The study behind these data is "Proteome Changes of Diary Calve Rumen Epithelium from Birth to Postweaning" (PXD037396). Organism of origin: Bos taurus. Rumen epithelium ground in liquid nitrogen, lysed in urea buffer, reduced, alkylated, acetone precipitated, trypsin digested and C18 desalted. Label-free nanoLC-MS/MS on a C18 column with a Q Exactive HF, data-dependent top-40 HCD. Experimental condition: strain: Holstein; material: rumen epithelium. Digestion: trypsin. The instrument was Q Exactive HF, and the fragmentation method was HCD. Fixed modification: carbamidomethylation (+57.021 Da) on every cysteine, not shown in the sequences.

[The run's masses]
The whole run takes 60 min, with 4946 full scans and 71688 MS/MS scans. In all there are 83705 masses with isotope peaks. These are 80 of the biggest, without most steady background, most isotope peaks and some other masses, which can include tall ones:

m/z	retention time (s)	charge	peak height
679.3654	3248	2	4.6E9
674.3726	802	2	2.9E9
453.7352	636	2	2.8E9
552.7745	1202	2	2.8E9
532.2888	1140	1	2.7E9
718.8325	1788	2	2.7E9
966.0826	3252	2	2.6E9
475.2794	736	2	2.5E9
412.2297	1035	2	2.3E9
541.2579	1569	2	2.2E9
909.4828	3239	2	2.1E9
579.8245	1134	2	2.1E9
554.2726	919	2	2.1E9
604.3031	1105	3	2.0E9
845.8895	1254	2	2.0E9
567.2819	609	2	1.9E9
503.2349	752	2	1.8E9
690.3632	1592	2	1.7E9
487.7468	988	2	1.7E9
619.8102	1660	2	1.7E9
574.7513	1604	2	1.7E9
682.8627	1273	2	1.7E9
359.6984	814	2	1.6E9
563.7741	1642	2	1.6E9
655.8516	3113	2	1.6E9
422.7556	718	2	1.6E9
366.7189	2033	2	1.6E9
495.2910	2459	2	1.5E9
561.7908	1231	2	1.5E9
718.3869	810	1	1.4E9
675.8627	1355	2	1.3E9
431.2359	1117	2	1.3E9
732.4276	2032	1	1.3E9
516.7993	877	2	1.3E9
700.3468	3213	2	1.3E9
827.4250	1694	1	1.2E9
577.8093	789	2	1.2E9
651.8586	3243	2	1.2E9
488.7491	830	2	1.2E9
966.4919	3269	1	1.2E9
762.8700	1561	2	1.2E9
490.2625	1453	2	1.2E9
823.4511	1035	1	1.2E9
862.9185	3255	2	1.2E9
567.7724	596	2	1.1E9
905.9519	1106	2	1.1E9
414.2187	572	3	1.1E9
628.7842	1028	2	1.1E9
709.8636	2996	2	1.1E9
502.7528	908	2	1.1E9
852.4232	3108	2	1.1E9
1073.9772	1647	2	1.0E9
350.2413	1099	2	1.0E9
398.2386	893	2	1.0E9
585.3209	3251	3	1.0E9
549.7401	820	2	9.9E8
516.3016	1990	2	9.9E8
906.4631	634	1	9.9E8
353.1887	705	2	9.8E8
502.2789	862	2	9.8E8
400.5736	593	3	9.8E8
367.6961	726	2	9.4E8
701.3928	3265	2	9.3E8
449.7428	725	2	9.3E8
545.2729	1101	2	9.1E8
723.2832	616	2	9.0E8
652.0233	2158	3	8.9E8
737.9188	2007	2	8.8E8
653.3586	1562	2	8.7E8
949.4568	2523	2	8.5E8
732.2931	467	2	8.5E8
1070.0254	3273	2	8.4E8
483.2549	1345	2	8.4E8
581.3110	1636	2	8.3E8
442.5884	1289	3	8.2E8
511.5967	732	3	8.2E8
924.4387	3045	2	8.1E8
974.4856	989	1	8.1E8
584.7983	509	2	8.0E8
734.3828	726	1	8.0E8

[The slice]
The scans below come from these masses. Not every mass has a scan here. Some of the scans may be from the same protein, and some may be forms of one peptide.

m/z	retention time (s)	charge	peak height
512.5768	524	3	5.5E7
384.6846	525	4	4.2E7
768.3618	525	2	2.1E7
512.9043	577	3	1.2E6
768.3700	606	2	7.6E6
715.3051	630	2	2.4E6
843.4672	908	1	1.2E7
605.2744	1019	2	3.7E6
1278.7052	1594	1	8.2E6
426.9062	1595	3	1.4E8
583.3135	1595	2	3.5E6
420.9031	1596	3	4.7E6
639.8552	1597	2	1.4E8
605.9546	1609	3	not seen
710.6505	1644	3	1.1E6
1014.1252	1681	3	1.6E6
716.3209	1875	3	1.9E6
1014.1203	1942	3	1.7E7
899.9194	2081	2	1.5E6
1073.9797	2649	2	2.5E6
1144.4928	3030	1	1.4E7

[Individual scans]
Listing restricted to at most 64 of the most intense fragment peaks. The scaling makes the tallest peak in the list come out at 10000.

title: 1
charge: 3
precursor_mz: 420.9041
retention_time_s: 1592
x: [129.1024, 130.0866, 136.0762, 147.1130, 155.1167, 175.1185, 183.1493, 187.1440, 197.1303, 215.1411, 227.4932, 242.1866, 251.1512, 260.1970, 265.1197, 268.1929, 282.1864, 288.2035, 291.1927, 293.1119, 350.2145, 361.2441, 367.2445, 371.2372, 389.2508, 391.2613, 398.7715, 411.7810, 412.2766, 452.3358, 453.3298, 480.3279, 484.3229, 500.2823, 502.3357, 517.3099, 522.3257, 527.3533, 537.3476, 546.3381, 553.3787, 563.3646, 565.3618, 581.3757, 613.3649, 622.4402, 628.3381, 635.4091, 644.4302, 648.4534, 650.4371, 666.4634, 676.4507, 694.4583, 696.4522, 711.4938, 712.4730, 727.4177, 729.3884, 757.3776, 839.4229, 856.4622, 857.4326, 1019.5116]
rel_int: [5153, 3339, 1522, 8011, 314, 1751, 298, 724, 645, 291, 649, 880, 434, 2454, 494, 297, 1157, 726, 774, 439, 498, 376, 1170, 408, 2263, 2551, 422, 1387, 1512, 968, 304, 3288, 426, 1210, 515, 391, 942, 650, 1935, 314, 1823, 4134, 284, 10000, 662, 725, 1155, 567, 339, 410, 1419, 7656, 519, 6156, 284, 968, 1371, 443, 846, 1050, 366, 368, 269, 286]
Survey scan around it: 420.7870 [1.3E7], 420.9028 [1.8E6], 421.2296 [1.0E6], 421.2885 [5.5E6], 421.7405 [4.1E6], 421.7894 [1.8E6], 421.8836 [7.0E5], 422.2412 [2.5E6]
Proposed sequence: LKYENE(-18.01)LTLR
Confidence: 35%
Not ruled out: none in contention
Source protein: IF rod domain-containing protein (KRT13, A0A3Q1LJB2), if the peptide is right
Peak assignments: 136.0762 = imm(Y), 175.1185 = y1, 242.1866 = b2, 288.2035 = y2, 371.2372 = y3-H2O, 389.2508 = y3, 484.3229 = y4-H2O, 502.3357 = y4, 613.3649 = y5, 727.4177 = y6, 839.4229 = y7-NH3, 856.4622 = y7, 1019.5116 = y8

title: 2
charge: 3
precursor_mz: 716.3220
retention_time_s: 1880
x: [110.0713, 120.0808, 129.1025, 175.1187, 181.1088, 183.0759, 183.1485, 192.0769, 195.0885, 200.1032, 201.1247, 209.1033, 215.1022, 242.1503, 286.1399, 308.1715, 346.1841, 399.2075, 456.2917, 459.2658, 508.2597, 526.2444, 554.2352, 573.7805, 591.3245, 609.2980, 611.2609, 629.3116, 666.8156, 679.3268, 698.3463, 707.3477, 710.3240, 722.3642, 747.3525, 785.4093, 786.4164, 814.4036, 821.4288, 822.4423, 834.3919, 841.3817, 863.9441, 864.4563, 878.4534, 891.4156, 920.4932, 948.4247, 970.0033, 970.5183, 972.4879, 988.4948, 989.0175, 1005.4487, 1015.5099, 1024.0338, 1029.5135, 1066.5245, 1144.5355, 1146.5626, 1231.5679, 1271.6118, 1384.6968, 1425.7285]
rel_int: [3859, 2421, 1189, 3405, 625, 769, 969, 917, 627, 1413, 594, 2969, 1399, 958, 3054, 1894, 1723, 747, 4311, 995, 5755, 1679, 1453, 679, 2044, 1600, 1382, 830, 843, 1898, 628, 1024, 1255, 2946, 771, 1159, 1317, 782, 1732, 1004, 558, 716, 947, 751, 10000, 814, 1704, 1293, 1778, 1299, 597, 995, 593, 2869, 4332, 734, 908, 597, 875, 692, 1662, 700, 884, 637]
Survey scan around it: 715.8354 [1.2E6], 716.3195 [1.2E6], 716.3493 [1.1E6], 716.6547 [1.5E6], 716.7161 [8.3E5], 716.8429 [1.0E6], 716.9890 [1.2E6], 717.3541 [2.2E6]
Proposed sequence: LQSSSASYGGGFGGGSCQLGGGR
Confidence: 90%
Not ruled out: none in contention
Source protein: IF rod domain-containing protein (KRT13, A0A3Q1LJB2)
Peak assignments: 120.0808 = imm(F), 175.1187 = y1, 242.1503 = b2, 346.1841 = y4, 459.2658 = y5, 710.3240 = prec-H2O^3+, 747.3525 = y7, 834.3919 = y8, 891.4156 = y9, 948.4247 = y10, 1005.4487 = y11

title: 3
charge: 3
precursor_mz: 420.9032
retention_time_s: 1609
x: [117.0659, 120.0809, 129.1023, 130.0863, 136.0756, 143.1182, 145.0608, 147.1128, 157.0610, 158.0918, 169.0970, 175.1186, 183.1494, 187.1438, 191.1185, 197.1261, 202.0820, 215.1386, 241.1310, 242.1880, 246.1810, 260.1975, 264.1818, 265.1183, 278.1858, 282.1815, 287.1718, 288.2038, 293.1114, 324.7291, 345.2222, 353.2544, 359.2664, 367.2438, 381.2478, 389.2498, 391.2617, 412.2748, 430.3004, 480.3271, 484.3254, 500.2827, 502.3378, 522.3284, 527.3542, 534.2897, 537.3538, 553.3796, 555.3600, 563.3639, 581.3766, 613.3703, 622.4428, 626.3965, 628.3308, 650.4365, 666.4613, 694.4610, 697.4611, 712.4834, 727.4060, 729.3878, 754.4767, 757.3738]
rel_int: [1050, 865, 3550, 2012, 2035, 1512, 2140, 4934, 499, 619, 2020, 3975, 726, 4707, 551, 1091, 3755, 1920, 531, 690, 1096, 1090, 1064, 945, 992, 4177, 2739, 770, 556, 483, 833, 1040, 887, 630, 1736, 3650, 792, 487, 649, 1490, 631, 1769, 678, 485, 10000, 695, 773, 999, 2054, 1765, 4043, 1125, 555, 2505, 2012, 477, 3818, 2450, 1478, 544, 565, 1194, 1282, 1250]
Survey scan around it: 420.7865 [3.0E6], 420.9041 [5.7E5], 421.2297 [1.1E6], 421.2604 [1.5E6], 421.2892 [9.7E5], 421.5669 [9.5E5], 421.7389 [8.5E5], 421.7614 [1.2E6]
Proposed sequence: unknown

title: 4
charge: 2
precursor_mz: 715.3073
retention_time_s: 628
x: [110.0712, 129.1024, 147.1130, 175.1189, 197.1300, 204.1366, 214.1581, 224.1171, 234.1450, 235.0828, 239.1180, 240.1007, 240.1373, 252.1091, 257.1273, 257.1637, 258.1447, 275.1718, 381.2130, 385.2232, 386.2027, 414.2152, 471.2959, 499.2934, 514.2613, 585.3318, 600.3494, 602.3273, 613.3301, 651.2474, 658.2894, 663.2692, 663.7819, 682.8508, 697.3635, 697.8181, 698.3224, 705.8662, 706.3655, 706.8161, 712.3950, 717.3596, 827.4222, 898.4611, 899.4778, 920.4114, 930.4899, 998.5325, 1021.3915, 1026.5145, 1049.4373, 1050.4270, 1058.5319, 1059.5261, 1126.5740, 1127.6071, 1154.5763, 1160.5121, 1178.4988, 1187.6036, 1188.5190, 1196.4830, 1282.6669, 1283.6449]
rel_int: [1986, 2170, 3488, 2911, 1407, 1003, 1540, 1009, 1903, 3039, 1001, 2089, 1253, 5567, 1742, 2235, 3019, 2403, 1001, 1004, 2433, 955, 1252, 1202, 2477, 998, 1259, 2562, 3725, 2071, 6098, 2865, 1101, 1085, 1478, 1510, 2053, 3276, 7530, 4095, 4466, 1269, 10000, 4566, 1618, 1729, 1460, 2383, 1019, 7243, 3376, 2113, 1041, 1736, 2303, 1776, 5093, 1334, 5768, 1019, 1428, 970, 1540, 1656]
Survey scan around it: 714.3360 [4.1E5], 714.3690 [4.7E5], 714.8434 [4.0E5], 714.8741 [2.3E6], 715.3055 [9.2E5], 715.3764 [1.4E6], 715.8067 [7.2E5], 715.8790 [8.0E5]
Proposed sequence: NHEEEMKEFSK, carrying a sodium ion in place of a proton (+21.982 Da) at an undetermined site
Confidence: 90%
Not ruled out: none in contention
Source protein: IF rod domain-containing protein (KRT13, A0A3Q1LJB2)
Peak assignments: 110.0712 = imm(H), 129.1024 = y1-H2O, 147.1130 = y1, 224.1171 = a2, 234.1450 = y2, 235.0828 = b2-NH3, 252.1091 = b2, 381.2130 = y3, 658.2894 = y10^2+, 920.4114 = y7, 1178.4988 = y9

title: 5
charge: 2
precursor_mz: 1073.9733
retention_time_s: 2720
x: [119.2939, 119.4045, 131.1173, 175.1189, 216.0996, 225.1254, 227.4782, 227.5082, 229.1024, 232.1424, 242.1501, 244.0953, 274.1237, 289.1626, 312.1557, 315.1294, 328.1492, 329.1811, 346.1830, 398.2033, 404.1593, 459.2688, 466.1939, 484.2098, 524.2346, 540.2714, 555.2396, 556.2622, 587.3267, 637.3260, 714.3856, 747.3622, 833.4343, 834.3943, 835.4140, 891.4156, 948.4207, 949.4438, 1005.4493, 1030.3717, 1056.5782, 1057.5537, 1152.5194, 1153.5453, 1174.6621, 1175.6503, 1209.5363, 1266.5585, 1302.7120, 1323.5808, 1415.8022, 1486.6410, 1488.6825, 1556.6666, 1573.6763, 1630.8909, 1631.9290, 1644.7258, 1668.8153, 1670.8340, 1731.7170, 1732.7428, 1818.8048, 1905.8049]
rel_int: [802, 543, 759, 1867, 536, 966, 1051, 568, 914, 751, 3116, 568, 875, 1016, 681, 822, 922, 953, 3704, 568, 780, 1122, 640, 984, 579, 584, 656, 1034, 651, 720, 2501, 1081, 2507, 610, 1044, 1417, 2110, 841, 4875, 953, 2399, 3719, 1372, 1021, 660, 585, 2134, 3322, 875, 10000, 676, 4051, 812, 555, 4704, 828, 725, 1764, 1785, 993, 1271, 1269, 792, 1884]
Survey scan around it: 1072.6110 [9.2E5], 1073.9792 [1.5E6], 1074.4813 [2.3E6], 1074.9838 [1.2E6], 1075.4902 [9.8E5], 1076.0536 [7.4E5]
Same neutral mass as scan 2, at another charge, but 14 min later. The peaks in common include scan 2's y1, y4, y5, y7, y8, y9, y10 and y11.
Proposed sequence: LQSSSASYGGGFGGGSCQLGGGR
Confidence: 90%
Not ruled out: none in contention
Source protein: IF rod domain-containing protein (KRT13, A0A3Q1LJB2)
Peak assignments: 175.1189 = y1, 216.0996 = internal QS, 225.1254 = b2-NH3, 232.1424 = y2, 242.1501 = b2, 289.1626 = y3, 312.1557 = b3-NH3, 329.1811 = b3, 346.1830 = y4, 398.2033 = b4-H2O, 459.2688 = y5, 556.2622 = b6-H2O, 587.3267 = y6, 747.3622 = y7, 834.3943 = y8, 891.4156 = y9, 948.4207 = y10, 1005.4493 = y11, 1152.5194 = y12, 1209.5363 = y13, 1266.5585 = y14, 1323.5808 = y15, 1486.6410 = y16, 1556.6666 = y17-NH3, 1573.6763 = y17, 1644.7258 = y18, 1731.7170 = y19, 1818.8048 = y20, 1905.8049 = y21

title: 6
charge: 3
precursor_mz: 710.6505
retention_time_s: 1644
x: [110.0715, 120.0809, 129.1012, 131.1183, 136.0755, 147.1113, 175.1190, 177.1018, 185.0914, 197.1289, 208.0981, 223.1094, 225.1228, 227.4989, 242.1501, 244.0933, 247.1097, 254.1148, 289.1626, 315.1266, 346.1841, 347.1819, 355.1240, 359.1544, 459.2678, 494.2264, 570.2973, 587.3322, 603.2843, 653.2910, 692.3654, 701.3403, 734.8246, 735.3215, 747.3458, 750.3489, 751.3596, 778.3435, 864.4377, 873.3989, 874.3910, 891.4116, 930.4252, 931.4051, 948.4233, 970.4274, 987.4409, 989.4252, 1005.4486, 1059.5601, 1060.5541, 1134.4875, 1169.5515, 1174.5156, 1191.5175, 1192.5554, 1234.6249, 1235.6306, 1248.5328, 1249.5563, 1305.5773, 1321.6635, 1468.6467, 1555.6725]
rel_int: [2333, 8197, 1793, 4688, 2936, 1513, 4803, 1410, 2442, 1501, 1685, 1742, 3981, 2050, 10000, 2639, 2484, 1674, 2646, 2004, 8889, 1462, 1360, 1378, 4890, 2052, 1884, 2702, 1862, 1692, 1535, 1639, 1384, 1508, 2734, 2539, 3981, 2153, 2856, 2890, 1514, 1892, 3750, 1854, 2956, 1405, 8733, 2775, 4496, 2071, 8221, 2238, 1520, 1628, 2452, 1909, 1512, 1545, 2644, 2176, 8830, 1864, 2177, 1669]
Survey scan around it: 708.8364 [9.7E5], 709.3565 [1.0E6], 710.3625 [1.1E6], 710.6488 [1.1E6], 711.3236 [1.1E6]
Proposed sequence: not identified

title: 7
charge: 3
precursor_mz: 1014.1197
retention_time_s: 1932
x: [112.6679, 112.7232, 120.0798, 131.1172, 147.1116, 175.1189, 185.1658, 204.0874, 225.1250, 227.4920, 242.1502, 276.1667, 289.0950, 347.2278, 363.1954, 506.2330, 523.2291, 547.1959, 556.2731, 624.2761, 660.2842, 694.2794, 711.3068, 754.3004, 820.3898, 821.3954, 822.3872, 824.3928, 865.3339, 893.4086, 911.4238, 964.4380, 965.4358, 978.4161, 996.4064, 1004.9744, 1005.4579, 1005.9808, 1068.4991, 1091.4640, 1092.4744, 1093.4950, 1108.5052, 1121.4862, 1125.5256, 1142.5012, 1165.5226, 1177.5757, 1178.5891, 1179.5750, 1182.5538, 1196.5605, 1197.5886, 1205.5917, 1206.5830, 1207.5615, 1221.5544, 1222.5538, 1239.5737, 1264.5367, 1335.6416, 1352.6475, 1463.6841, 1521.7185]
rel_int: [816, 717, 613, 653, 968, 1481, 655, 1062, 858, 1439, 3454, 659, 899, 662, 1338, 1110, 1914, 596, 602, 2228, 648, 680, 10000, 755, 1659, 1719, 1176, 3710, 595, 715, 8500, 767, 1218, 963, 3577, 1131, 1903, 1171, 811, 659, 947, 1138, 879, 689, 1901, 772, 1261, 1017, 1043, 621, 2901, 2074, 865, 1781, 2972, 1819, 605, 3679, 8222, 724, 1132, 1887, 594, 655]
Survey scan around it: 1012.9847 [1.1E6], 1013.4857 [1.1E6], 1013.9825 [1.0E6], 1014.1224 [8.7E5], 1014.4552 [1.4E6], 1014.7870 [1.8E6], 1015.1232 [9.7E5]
Against scan 2, the neutral mass is about 893.39 Da heavier. The peaks in common include that scan's b2 and y1. Moved by the same mass: that scan's y4 to 1239.5737 (y12 here), y5 to 1352.6475 (y13 here).
Proposed sequence: LQSSSASYGGGFGGGSCQLGGGR(+0.98)SISTCSTR
Confidence: 90%
Not ruled out: none in contention
Source protein: IF rod domain-containing protein (KRT13, A0A3Q1LJB2)
Peak assignments: 120.0798 = imm(F), 175.1189 = y1, 225.1250 = b2-NH3, 242.1502 = b2, 276.1667 = y2, 289.0950 = internal CQ, 363.1954 = y3, 523.2291 = y4, 556.2731 = b6-H2O, 624.2761 = y5, 694.2794 = y6-NH3, 711.3068 = y6, 893.4086 = y8-H2O, 911.4238 = y8, 978.4161 = b11-NH3, 1068.4991 = y9, 1108.5052 = y10-NH3, 1125.5256 = y10, 1142.5012 = b12, 1165.5226 = b25^2+, 1182.5538 = y11, 1221.5544 = y12-H2O, 1222.5538 = y12-NH3, 1239.5737 = y12, 1335.6416 = y13-NH3, 1352.6475 = y13, 1463.6841 = y14-NH3

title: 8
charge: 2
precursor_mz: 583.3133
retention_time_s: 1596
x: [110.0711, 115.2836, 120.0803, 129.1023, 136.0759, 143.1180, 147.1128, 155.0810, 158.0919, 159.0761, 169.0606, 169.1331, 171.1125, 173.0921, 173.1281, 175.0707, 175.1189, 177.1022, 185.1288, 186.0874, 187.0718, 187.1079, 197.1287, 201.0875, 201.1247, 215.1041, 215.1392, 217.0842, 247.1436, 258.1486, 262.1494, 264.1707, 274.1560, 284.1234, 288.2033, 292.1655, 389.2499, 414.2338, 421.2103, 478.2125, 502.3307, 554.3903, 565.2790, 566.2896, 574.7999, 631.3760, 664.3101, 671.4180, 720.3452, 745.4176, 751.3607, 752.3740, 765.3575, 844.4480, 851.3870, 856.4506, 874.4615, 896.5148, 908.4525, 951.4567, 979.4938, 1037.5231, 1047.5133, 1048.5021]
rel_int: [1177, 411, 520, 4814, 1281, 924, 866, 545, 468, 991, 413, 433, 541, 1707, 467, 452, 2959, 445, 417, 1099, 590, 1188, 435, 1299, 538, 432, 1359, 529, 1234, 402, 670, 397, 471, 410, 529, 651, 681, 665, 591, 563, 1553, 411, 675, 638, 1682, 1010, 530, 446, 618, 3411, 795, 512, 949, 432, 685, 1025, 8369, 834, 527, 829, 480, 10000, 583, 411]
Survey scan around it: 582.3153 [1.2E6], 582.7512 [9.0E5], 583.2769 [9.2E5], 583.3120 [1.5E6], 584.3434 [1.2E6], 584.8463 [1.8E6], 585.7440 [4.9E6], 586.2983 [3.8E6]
Proposed sequence: KYENELTLR
Confidence: 99%
Not ruled out: none in contention
Source protein: IF rod domain-containing protein (KRT13, A0A3Q1LJB2)
Peak assignments: 136.0759 = imm(Y), 158.0919 = y1-NH3, 175.1189 = y1, 197.1287 = internal LT-H2O, 215.1392 = internal LT, 264.1707 = a2, 274.1560 = b2-H2O, 288.2033 = y2, 292.1655 = b2, 389.2499 = y3, 421.2103 = b3, 502.3307 = y4, 574.7999 = prec-NH3^2+, 631.3760 = y5, 745.4176 = y6, 856.4506 = y7-H2O, 874.4615 = y7, 1037.5231 = y8

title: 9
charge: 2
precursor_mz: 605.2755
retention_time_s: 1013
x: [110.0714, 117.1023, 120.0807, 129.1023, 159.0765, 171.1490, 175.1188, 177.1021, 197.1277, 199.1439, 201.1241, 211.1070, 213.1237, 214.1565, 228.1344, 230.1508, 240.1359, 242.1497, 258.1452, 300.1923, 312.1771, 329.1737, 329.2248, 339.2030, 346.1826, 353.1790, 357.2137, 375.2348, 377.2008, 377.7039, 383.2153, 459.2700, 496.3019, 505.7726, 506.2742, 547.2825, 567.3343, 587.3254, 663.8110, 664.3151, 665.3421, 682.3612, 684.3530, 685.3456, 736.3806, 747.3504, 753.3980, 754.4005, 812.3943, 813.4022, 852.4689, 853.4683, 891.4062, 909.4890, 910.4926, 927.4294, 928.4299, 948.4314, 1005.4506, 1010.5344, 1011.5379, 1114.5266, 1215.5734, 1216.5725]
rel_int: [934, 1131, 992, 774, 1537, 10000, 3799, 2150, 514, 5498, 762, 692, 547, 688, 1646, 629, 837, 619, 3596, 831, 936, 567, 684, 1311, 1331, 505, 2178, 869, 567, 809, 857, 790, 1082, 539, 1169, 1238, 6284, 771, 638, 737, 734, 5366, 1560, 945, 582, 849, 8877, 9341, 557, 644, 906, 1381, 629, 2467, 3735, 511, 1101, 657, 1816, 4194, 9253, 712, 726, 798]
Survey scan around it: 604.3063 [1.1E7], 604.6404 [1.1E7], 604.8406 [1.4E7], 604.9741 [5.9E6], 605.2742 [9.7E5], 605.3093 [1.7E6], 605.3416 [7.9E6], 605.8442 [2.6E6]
Compared with scan 5, this peptide measures about 937.40 Da lighter. Shared peaks include scan 5's y1, y4, y5, y6, y7, y9, y10 and y11.
Proposed sequence: GFGGGSCQLGGGR
Confidence: 90%
Not ruled out: none in contention
Source protein: IF rod domain-containing protein (KRT13, A0A3Q1LJB2)
Peak assignments: 120.0807 = imm(F), 175.1188 = y1, 177.1021 = a2, 346.1826 = y4, 459.2700 = y5, 587.3254 = y6, 747.3504 = y7, 891.4062 = y9, 948.4314 = y10, 1005.4506 = y11

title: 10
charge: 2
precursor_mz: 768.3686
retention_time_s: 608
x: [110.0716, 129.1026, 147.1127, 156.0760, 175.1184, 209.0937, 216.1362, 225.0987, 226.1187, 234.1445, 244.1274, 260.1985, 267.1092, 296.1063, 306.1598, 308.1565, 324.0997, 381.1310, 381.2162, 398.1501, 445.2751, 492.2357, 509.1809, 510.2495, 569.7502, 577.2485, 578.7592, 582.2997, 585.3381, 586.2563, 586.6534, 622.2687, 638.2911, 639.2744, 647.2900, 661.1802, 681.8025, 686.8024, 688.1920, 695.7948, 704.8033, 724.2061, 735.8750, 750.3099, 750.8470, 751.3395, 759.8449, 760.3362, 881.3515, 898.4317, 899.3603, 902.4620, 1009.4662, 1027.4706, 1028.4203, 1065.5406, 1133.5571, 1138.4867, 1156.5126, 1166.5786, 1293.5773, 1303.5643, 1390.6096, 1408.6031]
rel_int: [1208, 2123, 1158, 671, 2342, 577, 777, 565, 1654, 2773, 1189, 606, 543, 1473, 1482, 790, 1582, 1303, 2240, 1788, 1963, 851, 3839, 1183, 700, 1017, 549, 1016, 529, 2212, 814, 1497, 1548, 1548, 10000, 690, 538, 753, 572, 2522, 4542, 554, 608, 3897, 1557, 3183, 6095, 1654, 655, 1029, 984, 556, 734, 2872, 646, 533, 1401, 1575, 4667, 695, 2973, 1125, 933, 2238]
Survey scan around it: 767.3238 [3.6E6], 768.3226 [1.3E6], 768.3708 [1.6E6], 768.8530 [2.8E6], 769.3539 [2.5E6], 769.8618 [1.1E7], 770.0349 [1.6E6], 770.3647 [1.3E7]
Relative to scan 4, this peptide measures about 106.12 Da heavier. Recurring here: scan 4's y1, y2 and y3.
Proposed sequence: KNHEEEMKEFSK
Confidence: 90%
Not ruled out: none in contention
Source protein: IF rod domain-containing protein (KRT13, A0A3Q1LJB2)
Peak assignments: 110.0716 = imm(H), 129.1026 = y1-H2O, 147.1127 = y1, 216.1362 = y2-H2O, 226.1187 = b2-NH3, 234.1445 = y2, 267.1092 = internal HE, 381.2162 = y3, 492.2357 = y4-H2O, 510.2495 = y4, 569.7502 = b9-NH3^2+, 578.7592 = y9^2+, 638.2911 = b5, 647.2900 = y10^2+, 686.8024 = b11-NH3^2+, 695.7948 = y11-NH3^2+, 750.3099 = b6-NH3, 759.8449 = prec-NH3^2+, 881.3515 = b7-NH3, 898.4317 = y7, 1009.4662 = y8-H2O, 1027.4706 = y8, 1138.4867 = b9-NH3, 1156.5126 = y9, 1293.5773 = y10, 1390.6096 = y11-NH3

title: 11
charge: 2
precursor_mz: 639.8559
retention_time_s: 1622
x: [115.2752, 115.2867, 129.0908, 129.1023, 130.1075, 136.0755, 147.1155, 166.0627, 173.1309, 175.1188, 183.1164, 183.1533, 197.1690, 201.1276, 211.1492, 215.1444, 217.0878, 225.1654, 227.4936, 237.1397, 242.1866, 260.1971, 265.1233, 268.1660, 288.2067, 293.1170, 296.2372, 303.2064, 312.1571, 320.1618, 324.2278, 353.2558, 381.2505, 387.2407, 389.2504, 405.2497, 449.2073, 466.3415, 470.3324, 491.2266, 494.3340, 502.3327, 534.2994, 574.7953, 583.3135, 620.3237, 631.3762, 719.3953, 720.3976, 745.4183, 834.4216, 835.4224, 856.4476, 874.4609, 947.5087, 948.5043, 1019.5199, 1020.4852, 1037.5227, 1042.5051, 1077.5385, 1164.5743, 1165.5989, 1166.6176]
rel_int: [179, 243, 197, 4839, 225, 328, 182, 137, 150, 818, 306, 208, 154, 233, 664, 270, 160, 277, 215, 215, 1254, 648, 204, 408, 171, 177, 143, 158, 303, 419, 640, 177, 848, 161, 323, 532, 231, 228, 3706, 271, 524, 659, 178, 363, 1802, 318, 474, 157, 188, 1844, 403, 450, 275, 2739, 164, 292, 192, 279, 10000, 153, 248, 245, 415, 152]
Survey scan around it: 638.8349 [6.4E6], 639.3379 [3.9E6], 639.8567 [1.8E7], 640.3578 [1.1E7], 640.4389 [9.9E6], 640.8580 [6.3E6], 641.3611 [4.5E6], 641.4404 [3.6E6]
Against scan 8, this peptide measures about 113.09 Da heavier. Shared peaks include scan 8's y1, y2, y3, y4, y5, y6, y7 and y8. Moved by the same mass: that scan's b2 to 405.2497 (b3 here).
Proposed sequence: LKYENELTLR
Confidence: 99%
Not ruled out: none in contention
Source protein: IF rod domain-containing protein (KRT13, A0A3Q1LJB2)
Peak assignments: 136.0755 = imm(Y), 175.1188 = y1, 242.1866 = b2, 288.2067 = y2, 387.2407 = b3-H2O, 389.2504 = y3, 405.2497 = b3, 502.3327 = y4, 574.7953 = y9-NH3^2+, 583.3135 = y9^2+, 631.3762 = y5, 745.4183 = y6, 856.4476 = y7-H2O, 874.4609 = y7, 1019.5199 = y8-H2O, 1037.5227 = y8
Probably co-isolated: LSEIDVSTEGVK/2 at m/z 638.84, with 620.3237 = y6, 719.3953 = y7, 834.4216 = y8, 947.5087 = y9

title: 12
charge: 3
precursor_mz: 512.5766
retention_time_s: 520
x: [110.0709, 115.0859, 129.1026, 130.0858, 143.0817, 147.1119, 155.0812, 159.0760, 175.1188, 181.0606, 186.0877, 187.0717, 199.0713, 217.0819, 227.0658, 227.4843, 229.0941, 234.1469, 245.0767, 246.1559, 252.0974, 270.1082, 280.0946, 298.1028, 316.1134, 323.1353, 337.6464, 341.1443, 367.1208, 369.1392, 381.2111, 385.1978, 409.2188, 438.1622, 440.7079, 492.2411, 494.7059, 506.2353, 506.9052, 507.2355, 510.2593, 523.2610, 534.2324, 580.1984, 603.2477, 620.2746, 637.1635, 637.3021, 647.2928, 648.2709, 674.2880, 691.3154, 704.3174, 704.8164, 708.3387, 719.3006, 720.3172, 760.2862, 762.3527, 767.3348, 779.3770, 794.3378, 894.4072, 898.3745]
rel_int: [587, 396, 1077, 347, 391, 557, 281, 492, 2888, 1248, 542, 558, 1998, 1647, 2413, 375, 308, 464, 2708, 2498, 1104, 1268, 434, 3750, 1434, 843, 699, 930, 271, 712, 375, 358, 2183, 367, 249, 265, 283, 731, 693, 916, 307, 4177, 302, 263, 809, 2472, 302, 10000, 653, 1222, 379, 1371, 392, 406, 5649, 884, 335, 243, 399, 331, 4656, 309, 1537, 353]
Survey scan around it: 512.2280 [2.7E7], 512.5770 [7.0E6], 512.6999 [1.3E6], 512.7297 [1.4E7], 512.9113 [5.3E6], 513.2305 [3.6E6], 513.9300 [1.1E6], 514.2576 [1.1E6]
The same neutral mass as scan 10, in a different charge state. Recurring here: that scan's y1, y2, y3, y4 and y10^2+.
Proposed sequence: KNHEEEMKEFSK
Confidence: 90%
Not ruled out: none in contention
Source protein: IF rod domain-containing protein (KRT13, A0A3Q1LJB2)
Peak assignments: 110.0709 = imm(H), 129.1026 = y1-H2O, 130.0858 = y1-NH3, 147.1119 = y1, 234.1469 = y2, 381.2111 = y3, 385.1978 = y6^2+, 440.7079 = y7-H2O^2+, 492.2411 = y4-H2O, 506.9052 = prec-NH3^3+, 507.2355 = prec-NH3^3+ 13C, 510.2593 = y4, 620.2746 = b5-H2O, 647.2928 = y10^2+, 704.3174 = y11^2+, 704.8164 = y11^2+ 13C, 767.3348 = b6, 898.3745 = b7
Probably co-isolated: EDAANNYAR/2 at m/z 512.23, with 175.1188 = y1, 245.0767 = b2, 246.1559 = y2, 316.1134 = b3, 409.2188 = y3, 523.2610 = y4, 637.3021 = y5, 779.3770 = y7, 894.4072 = y8

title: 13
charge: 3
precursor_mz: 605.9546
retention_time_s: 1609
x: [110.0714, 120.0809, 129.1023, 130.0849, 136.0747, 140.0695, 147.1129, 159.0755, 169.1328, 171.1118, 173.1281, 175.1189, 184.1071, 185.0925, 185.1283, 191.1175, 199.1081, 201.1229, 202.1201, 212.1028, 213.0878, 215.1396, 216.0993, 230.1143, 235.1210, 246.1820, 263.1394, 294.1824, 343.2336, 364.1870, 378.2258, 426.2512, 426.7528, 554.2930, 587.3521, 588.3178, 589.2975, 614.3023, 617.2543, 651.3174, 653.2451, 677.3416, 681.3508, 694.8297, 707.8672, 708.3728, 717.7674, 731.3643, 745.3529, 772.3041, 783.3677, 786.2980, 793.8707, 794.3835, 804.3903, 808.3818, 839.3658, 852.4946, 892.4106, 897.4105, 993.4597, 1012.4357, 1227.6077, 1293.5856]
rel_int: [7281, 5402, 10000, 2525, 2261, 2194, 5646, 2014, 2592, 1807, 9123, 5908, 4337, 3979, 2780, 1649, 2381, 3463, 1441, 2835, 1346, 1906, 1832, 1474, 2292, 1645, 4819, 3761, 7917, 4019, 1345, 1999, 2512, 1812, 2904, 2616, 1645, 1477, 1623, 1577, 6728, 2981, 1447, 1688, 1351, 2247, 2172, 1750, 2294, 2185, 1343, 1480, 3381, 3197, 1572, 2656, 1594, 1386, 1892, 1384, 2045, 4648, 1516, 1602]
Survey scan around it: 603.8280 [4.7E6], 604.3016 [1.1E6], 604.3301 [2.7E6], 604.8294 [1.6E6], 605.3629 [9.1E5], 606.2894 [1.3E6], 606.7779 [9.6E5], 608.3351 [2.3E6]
Proposed sequence: QTPTSPERDYSPYFK
Confidence: 99%
Not ruled out: none in contention
Source protein: IF rod domain-containing protein (KRT13, A0A3Q1LJB2)
Peak assignments: 120.0809 = imm(F), 129.1023 = y1-H2O, 130.0849 = y1-NH3, 136.0747 = imm(Y), 147.1129 = y1, 202.1201 = a2, 212.1028 = b2-H2O, 213.0878 = b2-NH3, 230.1143 = b2, 294.1824 = y2, 554.2930 = y4, 651.3174 = y10^2+, 694.8297 = y11^2+, 745.3529 = y12^2+, 793.8707 = y13^2+, 804.3903 = y6

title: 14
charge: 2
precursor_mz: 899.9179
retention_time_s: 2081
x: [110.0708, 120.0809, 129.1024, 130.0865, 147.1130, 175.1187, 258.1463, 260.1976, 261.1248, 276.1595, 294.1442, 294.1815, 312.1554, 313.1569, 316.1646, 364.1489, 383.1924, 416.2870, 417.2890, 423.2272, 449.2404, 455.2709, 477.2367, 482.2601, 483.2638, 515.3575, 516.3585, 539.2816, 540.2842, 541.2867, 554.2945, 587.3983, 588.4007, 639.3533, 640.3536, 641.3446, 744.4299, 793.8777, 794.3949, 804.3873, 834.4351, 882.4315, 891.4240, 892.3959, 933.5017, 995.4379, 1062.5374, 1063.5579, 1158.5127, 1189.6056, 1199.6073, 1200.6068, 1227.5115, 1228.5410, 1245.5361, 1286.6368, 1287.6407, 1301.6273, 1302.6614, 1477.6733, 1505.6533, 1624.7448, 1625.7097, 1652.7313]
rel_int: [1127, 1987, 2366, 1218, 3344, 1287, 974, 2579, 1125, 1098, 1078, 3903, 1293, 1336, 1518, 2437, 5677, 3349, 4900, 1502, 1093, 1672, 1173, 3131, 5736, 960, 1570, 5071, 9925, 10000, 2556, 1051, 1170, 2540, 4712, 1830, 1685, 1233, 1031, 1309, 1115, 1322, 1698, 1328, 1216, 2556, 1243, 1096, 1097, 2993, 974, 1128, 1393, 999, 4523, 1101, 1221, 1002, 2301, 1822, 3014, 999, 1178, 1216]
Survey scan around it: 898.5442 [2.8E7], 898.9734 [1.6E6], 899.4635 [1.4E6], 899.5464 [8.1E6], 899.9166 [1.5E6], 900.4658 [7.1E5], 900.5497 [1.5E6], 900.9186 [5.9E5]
Relative to scan 13, the neutral mass is about 17.02 Da lighter. The peaks in common include scan 13's y1, y2, y4, y6 and y13^2+.
Proposed sequence: (-17.03)-QTPTSPERDYSPYFK
Confidence: 99%
Not ruled out: none in contention
Source protein: IF rod domain-containing protein (KRT13, A0A3Q1LJB2)
Peak assignments: 120.0809 = imm(F), 129.1024 = y1-H2O, 130.0865 = y1-NH3, 147.1130 = y1, 294.1815 = y2, 383.1924 = internal PTSP, 554.2945 = y4, 793.8777 = y13^2+, 804.3873 = y6, 995.4379 = b9, 1158.5127 = b10, 1227.5115 = b11-H2O, 1245.5361 = b11, 1301.6273 = y10, 1505.6533 = b13, 1652.7313 = b14

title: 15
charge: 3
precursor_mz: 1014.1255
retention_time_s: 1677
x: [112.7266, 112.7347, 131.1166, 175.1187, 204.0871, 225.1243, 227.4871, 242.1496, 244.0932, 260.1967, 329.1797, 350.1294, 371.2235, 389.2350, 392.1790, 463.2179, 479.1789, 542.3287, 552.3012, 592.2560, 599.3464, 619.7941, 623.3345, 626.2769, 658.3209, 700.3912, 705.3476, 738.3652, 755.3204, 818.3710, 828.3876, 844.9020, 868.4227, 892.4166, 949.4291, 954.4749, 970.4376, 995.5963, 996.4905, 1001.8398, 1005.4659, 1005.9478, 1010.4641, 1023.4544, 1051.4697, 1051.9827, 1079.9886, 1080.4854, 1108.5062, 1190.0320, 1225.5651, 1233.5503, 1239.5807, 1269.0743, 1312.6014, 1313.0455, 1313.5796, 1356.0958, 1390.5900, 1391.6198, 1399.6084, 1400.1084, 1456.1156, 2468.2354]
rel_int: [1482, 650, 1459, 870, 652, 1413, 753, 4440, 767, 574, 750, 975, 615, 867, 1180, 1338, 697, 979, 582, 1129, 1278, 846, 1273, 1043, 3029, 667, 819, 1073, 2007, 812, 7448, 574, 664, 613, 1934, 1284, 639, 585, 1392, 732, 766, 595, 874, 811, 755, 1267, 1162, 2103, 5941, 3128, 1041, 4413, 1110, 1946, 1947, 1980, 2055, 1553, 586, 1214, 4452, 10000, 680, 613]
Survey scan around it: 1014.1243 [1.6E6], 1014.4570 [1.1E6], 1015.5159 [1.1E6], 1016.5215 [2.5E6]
Proposed sequence: LQSSSASYGGGFGGGSCQLGGGRSISTCSTR with an M+1 precursor
Confidence: 90%
Not ruled out: none in contention
Source protein: IF rod domain-containing protein (KRT13, A0A3Q1LJB2)
Peak assignments: 175.1187 = y1, 225.1243 = b2-NH3, 242.1496 = b2, 329.1797 = b3, 619.7941 = y12^2+, 892.4166 = y17^2+, 949.4291 = y19^2+, 1051.4697 = y21^2+, 1079.9886 = y22^2+, 1080.4854 = y22^2+ 13C, 1108.5062 = b24^2+, 1190.0320 = y24^2+, 1233.5503 = y25^2+, 1269.0743 = y26^2+, 1312.6014 = y27^2+, 1313.5796 = b15, 1356.0958 = y28^2+, 1390.5900 = y29-H2O^2+, 1399.6084 = y29^2+, 1400.1084 = y29^2+ 13C

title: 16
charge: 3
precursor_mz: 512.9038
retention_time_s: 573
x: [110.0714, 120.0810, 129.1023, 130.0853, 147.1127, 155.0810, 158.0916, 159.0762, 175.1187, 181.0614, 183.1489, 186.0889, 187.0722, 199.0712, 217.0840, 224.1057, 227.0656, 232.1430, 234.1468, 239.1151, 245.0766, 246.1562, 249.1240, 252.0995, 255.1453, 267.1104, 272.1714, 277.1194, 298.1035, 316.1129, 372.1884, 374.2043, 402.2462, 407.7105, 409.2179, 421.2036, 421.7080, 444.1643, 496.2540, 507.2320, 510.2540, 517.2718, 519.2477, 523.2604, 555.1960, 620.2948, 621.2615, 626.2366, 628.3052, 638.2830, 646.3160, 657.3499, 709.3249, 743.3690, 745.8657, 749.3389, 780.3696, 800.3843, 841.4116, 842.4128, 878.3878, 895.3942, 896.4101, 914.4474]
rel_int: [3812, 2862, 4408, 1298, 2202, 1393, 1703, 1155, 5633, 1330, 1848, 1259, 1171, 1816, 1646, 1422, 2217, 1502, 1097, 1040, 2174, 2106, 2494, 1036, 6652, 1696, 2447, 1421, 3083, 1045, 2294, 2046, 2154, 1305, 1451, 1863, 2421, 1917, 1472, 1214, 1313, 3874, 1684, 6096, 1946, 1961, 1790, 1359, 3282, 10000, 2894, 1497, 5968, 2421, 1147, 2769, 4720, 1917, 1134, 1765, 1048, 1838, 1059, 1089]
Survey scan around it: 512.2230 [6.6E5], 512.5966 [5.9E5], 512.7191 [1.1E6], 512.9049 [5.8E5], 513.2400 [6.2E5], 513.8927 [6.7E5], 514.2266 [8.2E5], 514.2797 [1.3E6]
Proposed sequence: no confident match

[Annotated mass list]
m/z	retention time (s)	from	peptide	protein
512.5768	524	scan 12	KNHEEEMKEFSK	KRT13
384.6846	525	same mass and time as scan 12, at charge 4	KNHEEEMKEFSK	KRT13
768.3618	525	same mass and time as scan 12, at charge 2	KNHEEEMKEFSK	KRT13
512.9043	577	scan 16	unknown	-
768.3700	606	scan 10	KNHEEEMKEFSK	KRT13
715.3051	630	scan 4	NHEEEMKEFSK, carrying a sodium ion in place of a proton (+21.982 Da) at an undetermined site	KRT13
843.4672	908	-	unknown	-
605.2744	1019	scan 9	GFGGGSCQLGGGR	KRT13
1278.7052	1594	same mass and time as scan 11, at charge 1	LKYENELTLR	KRT13
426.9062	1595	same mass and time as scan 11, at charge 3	LKYENELTLR	KRT13
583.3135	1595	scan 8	KYENELTLR	KRT13
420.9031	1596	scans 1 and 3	LKYENE(-18.01)LTLR (only a guess)	KRT13, if the peptide is right
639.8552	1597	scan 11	LKYENELTLR	KRT13
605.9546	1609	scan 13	QTPTSPERDYSPYFK	KRT13
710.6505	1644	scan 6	unknown	-
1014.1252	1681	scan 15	LQSSSASYGGGFGGGSCQLGGGRSISTCSTR with an M+1 precursor	KRT13
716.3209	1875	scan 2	LQSSSASYGGGFGGGSCQLGGGR	KRT13
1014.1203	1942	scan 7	LQSSSASYGGGFGGGSCQLGGGR(+0.98)SISTCSTR	KRT13
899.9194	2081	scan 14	(-17.03)-QTPTSPERDYSPYFK	KRT13
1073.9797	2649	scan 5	LQSSSASYGGGFGGGSCQLGGGR	KRT13
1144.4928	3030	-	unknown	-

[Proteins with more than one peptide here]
- Scans 2, 4, 5, 7, 8, 9, 10, 11, 12, 13, 14 and 15: 8 peptides of IF rod domain-containing protein (KRT13, A0A3Q1LJB2). These scans cover residues 5-35, 139-153, 188-197 and 237-248 of its 415 residues. Scan 1 may belong here too.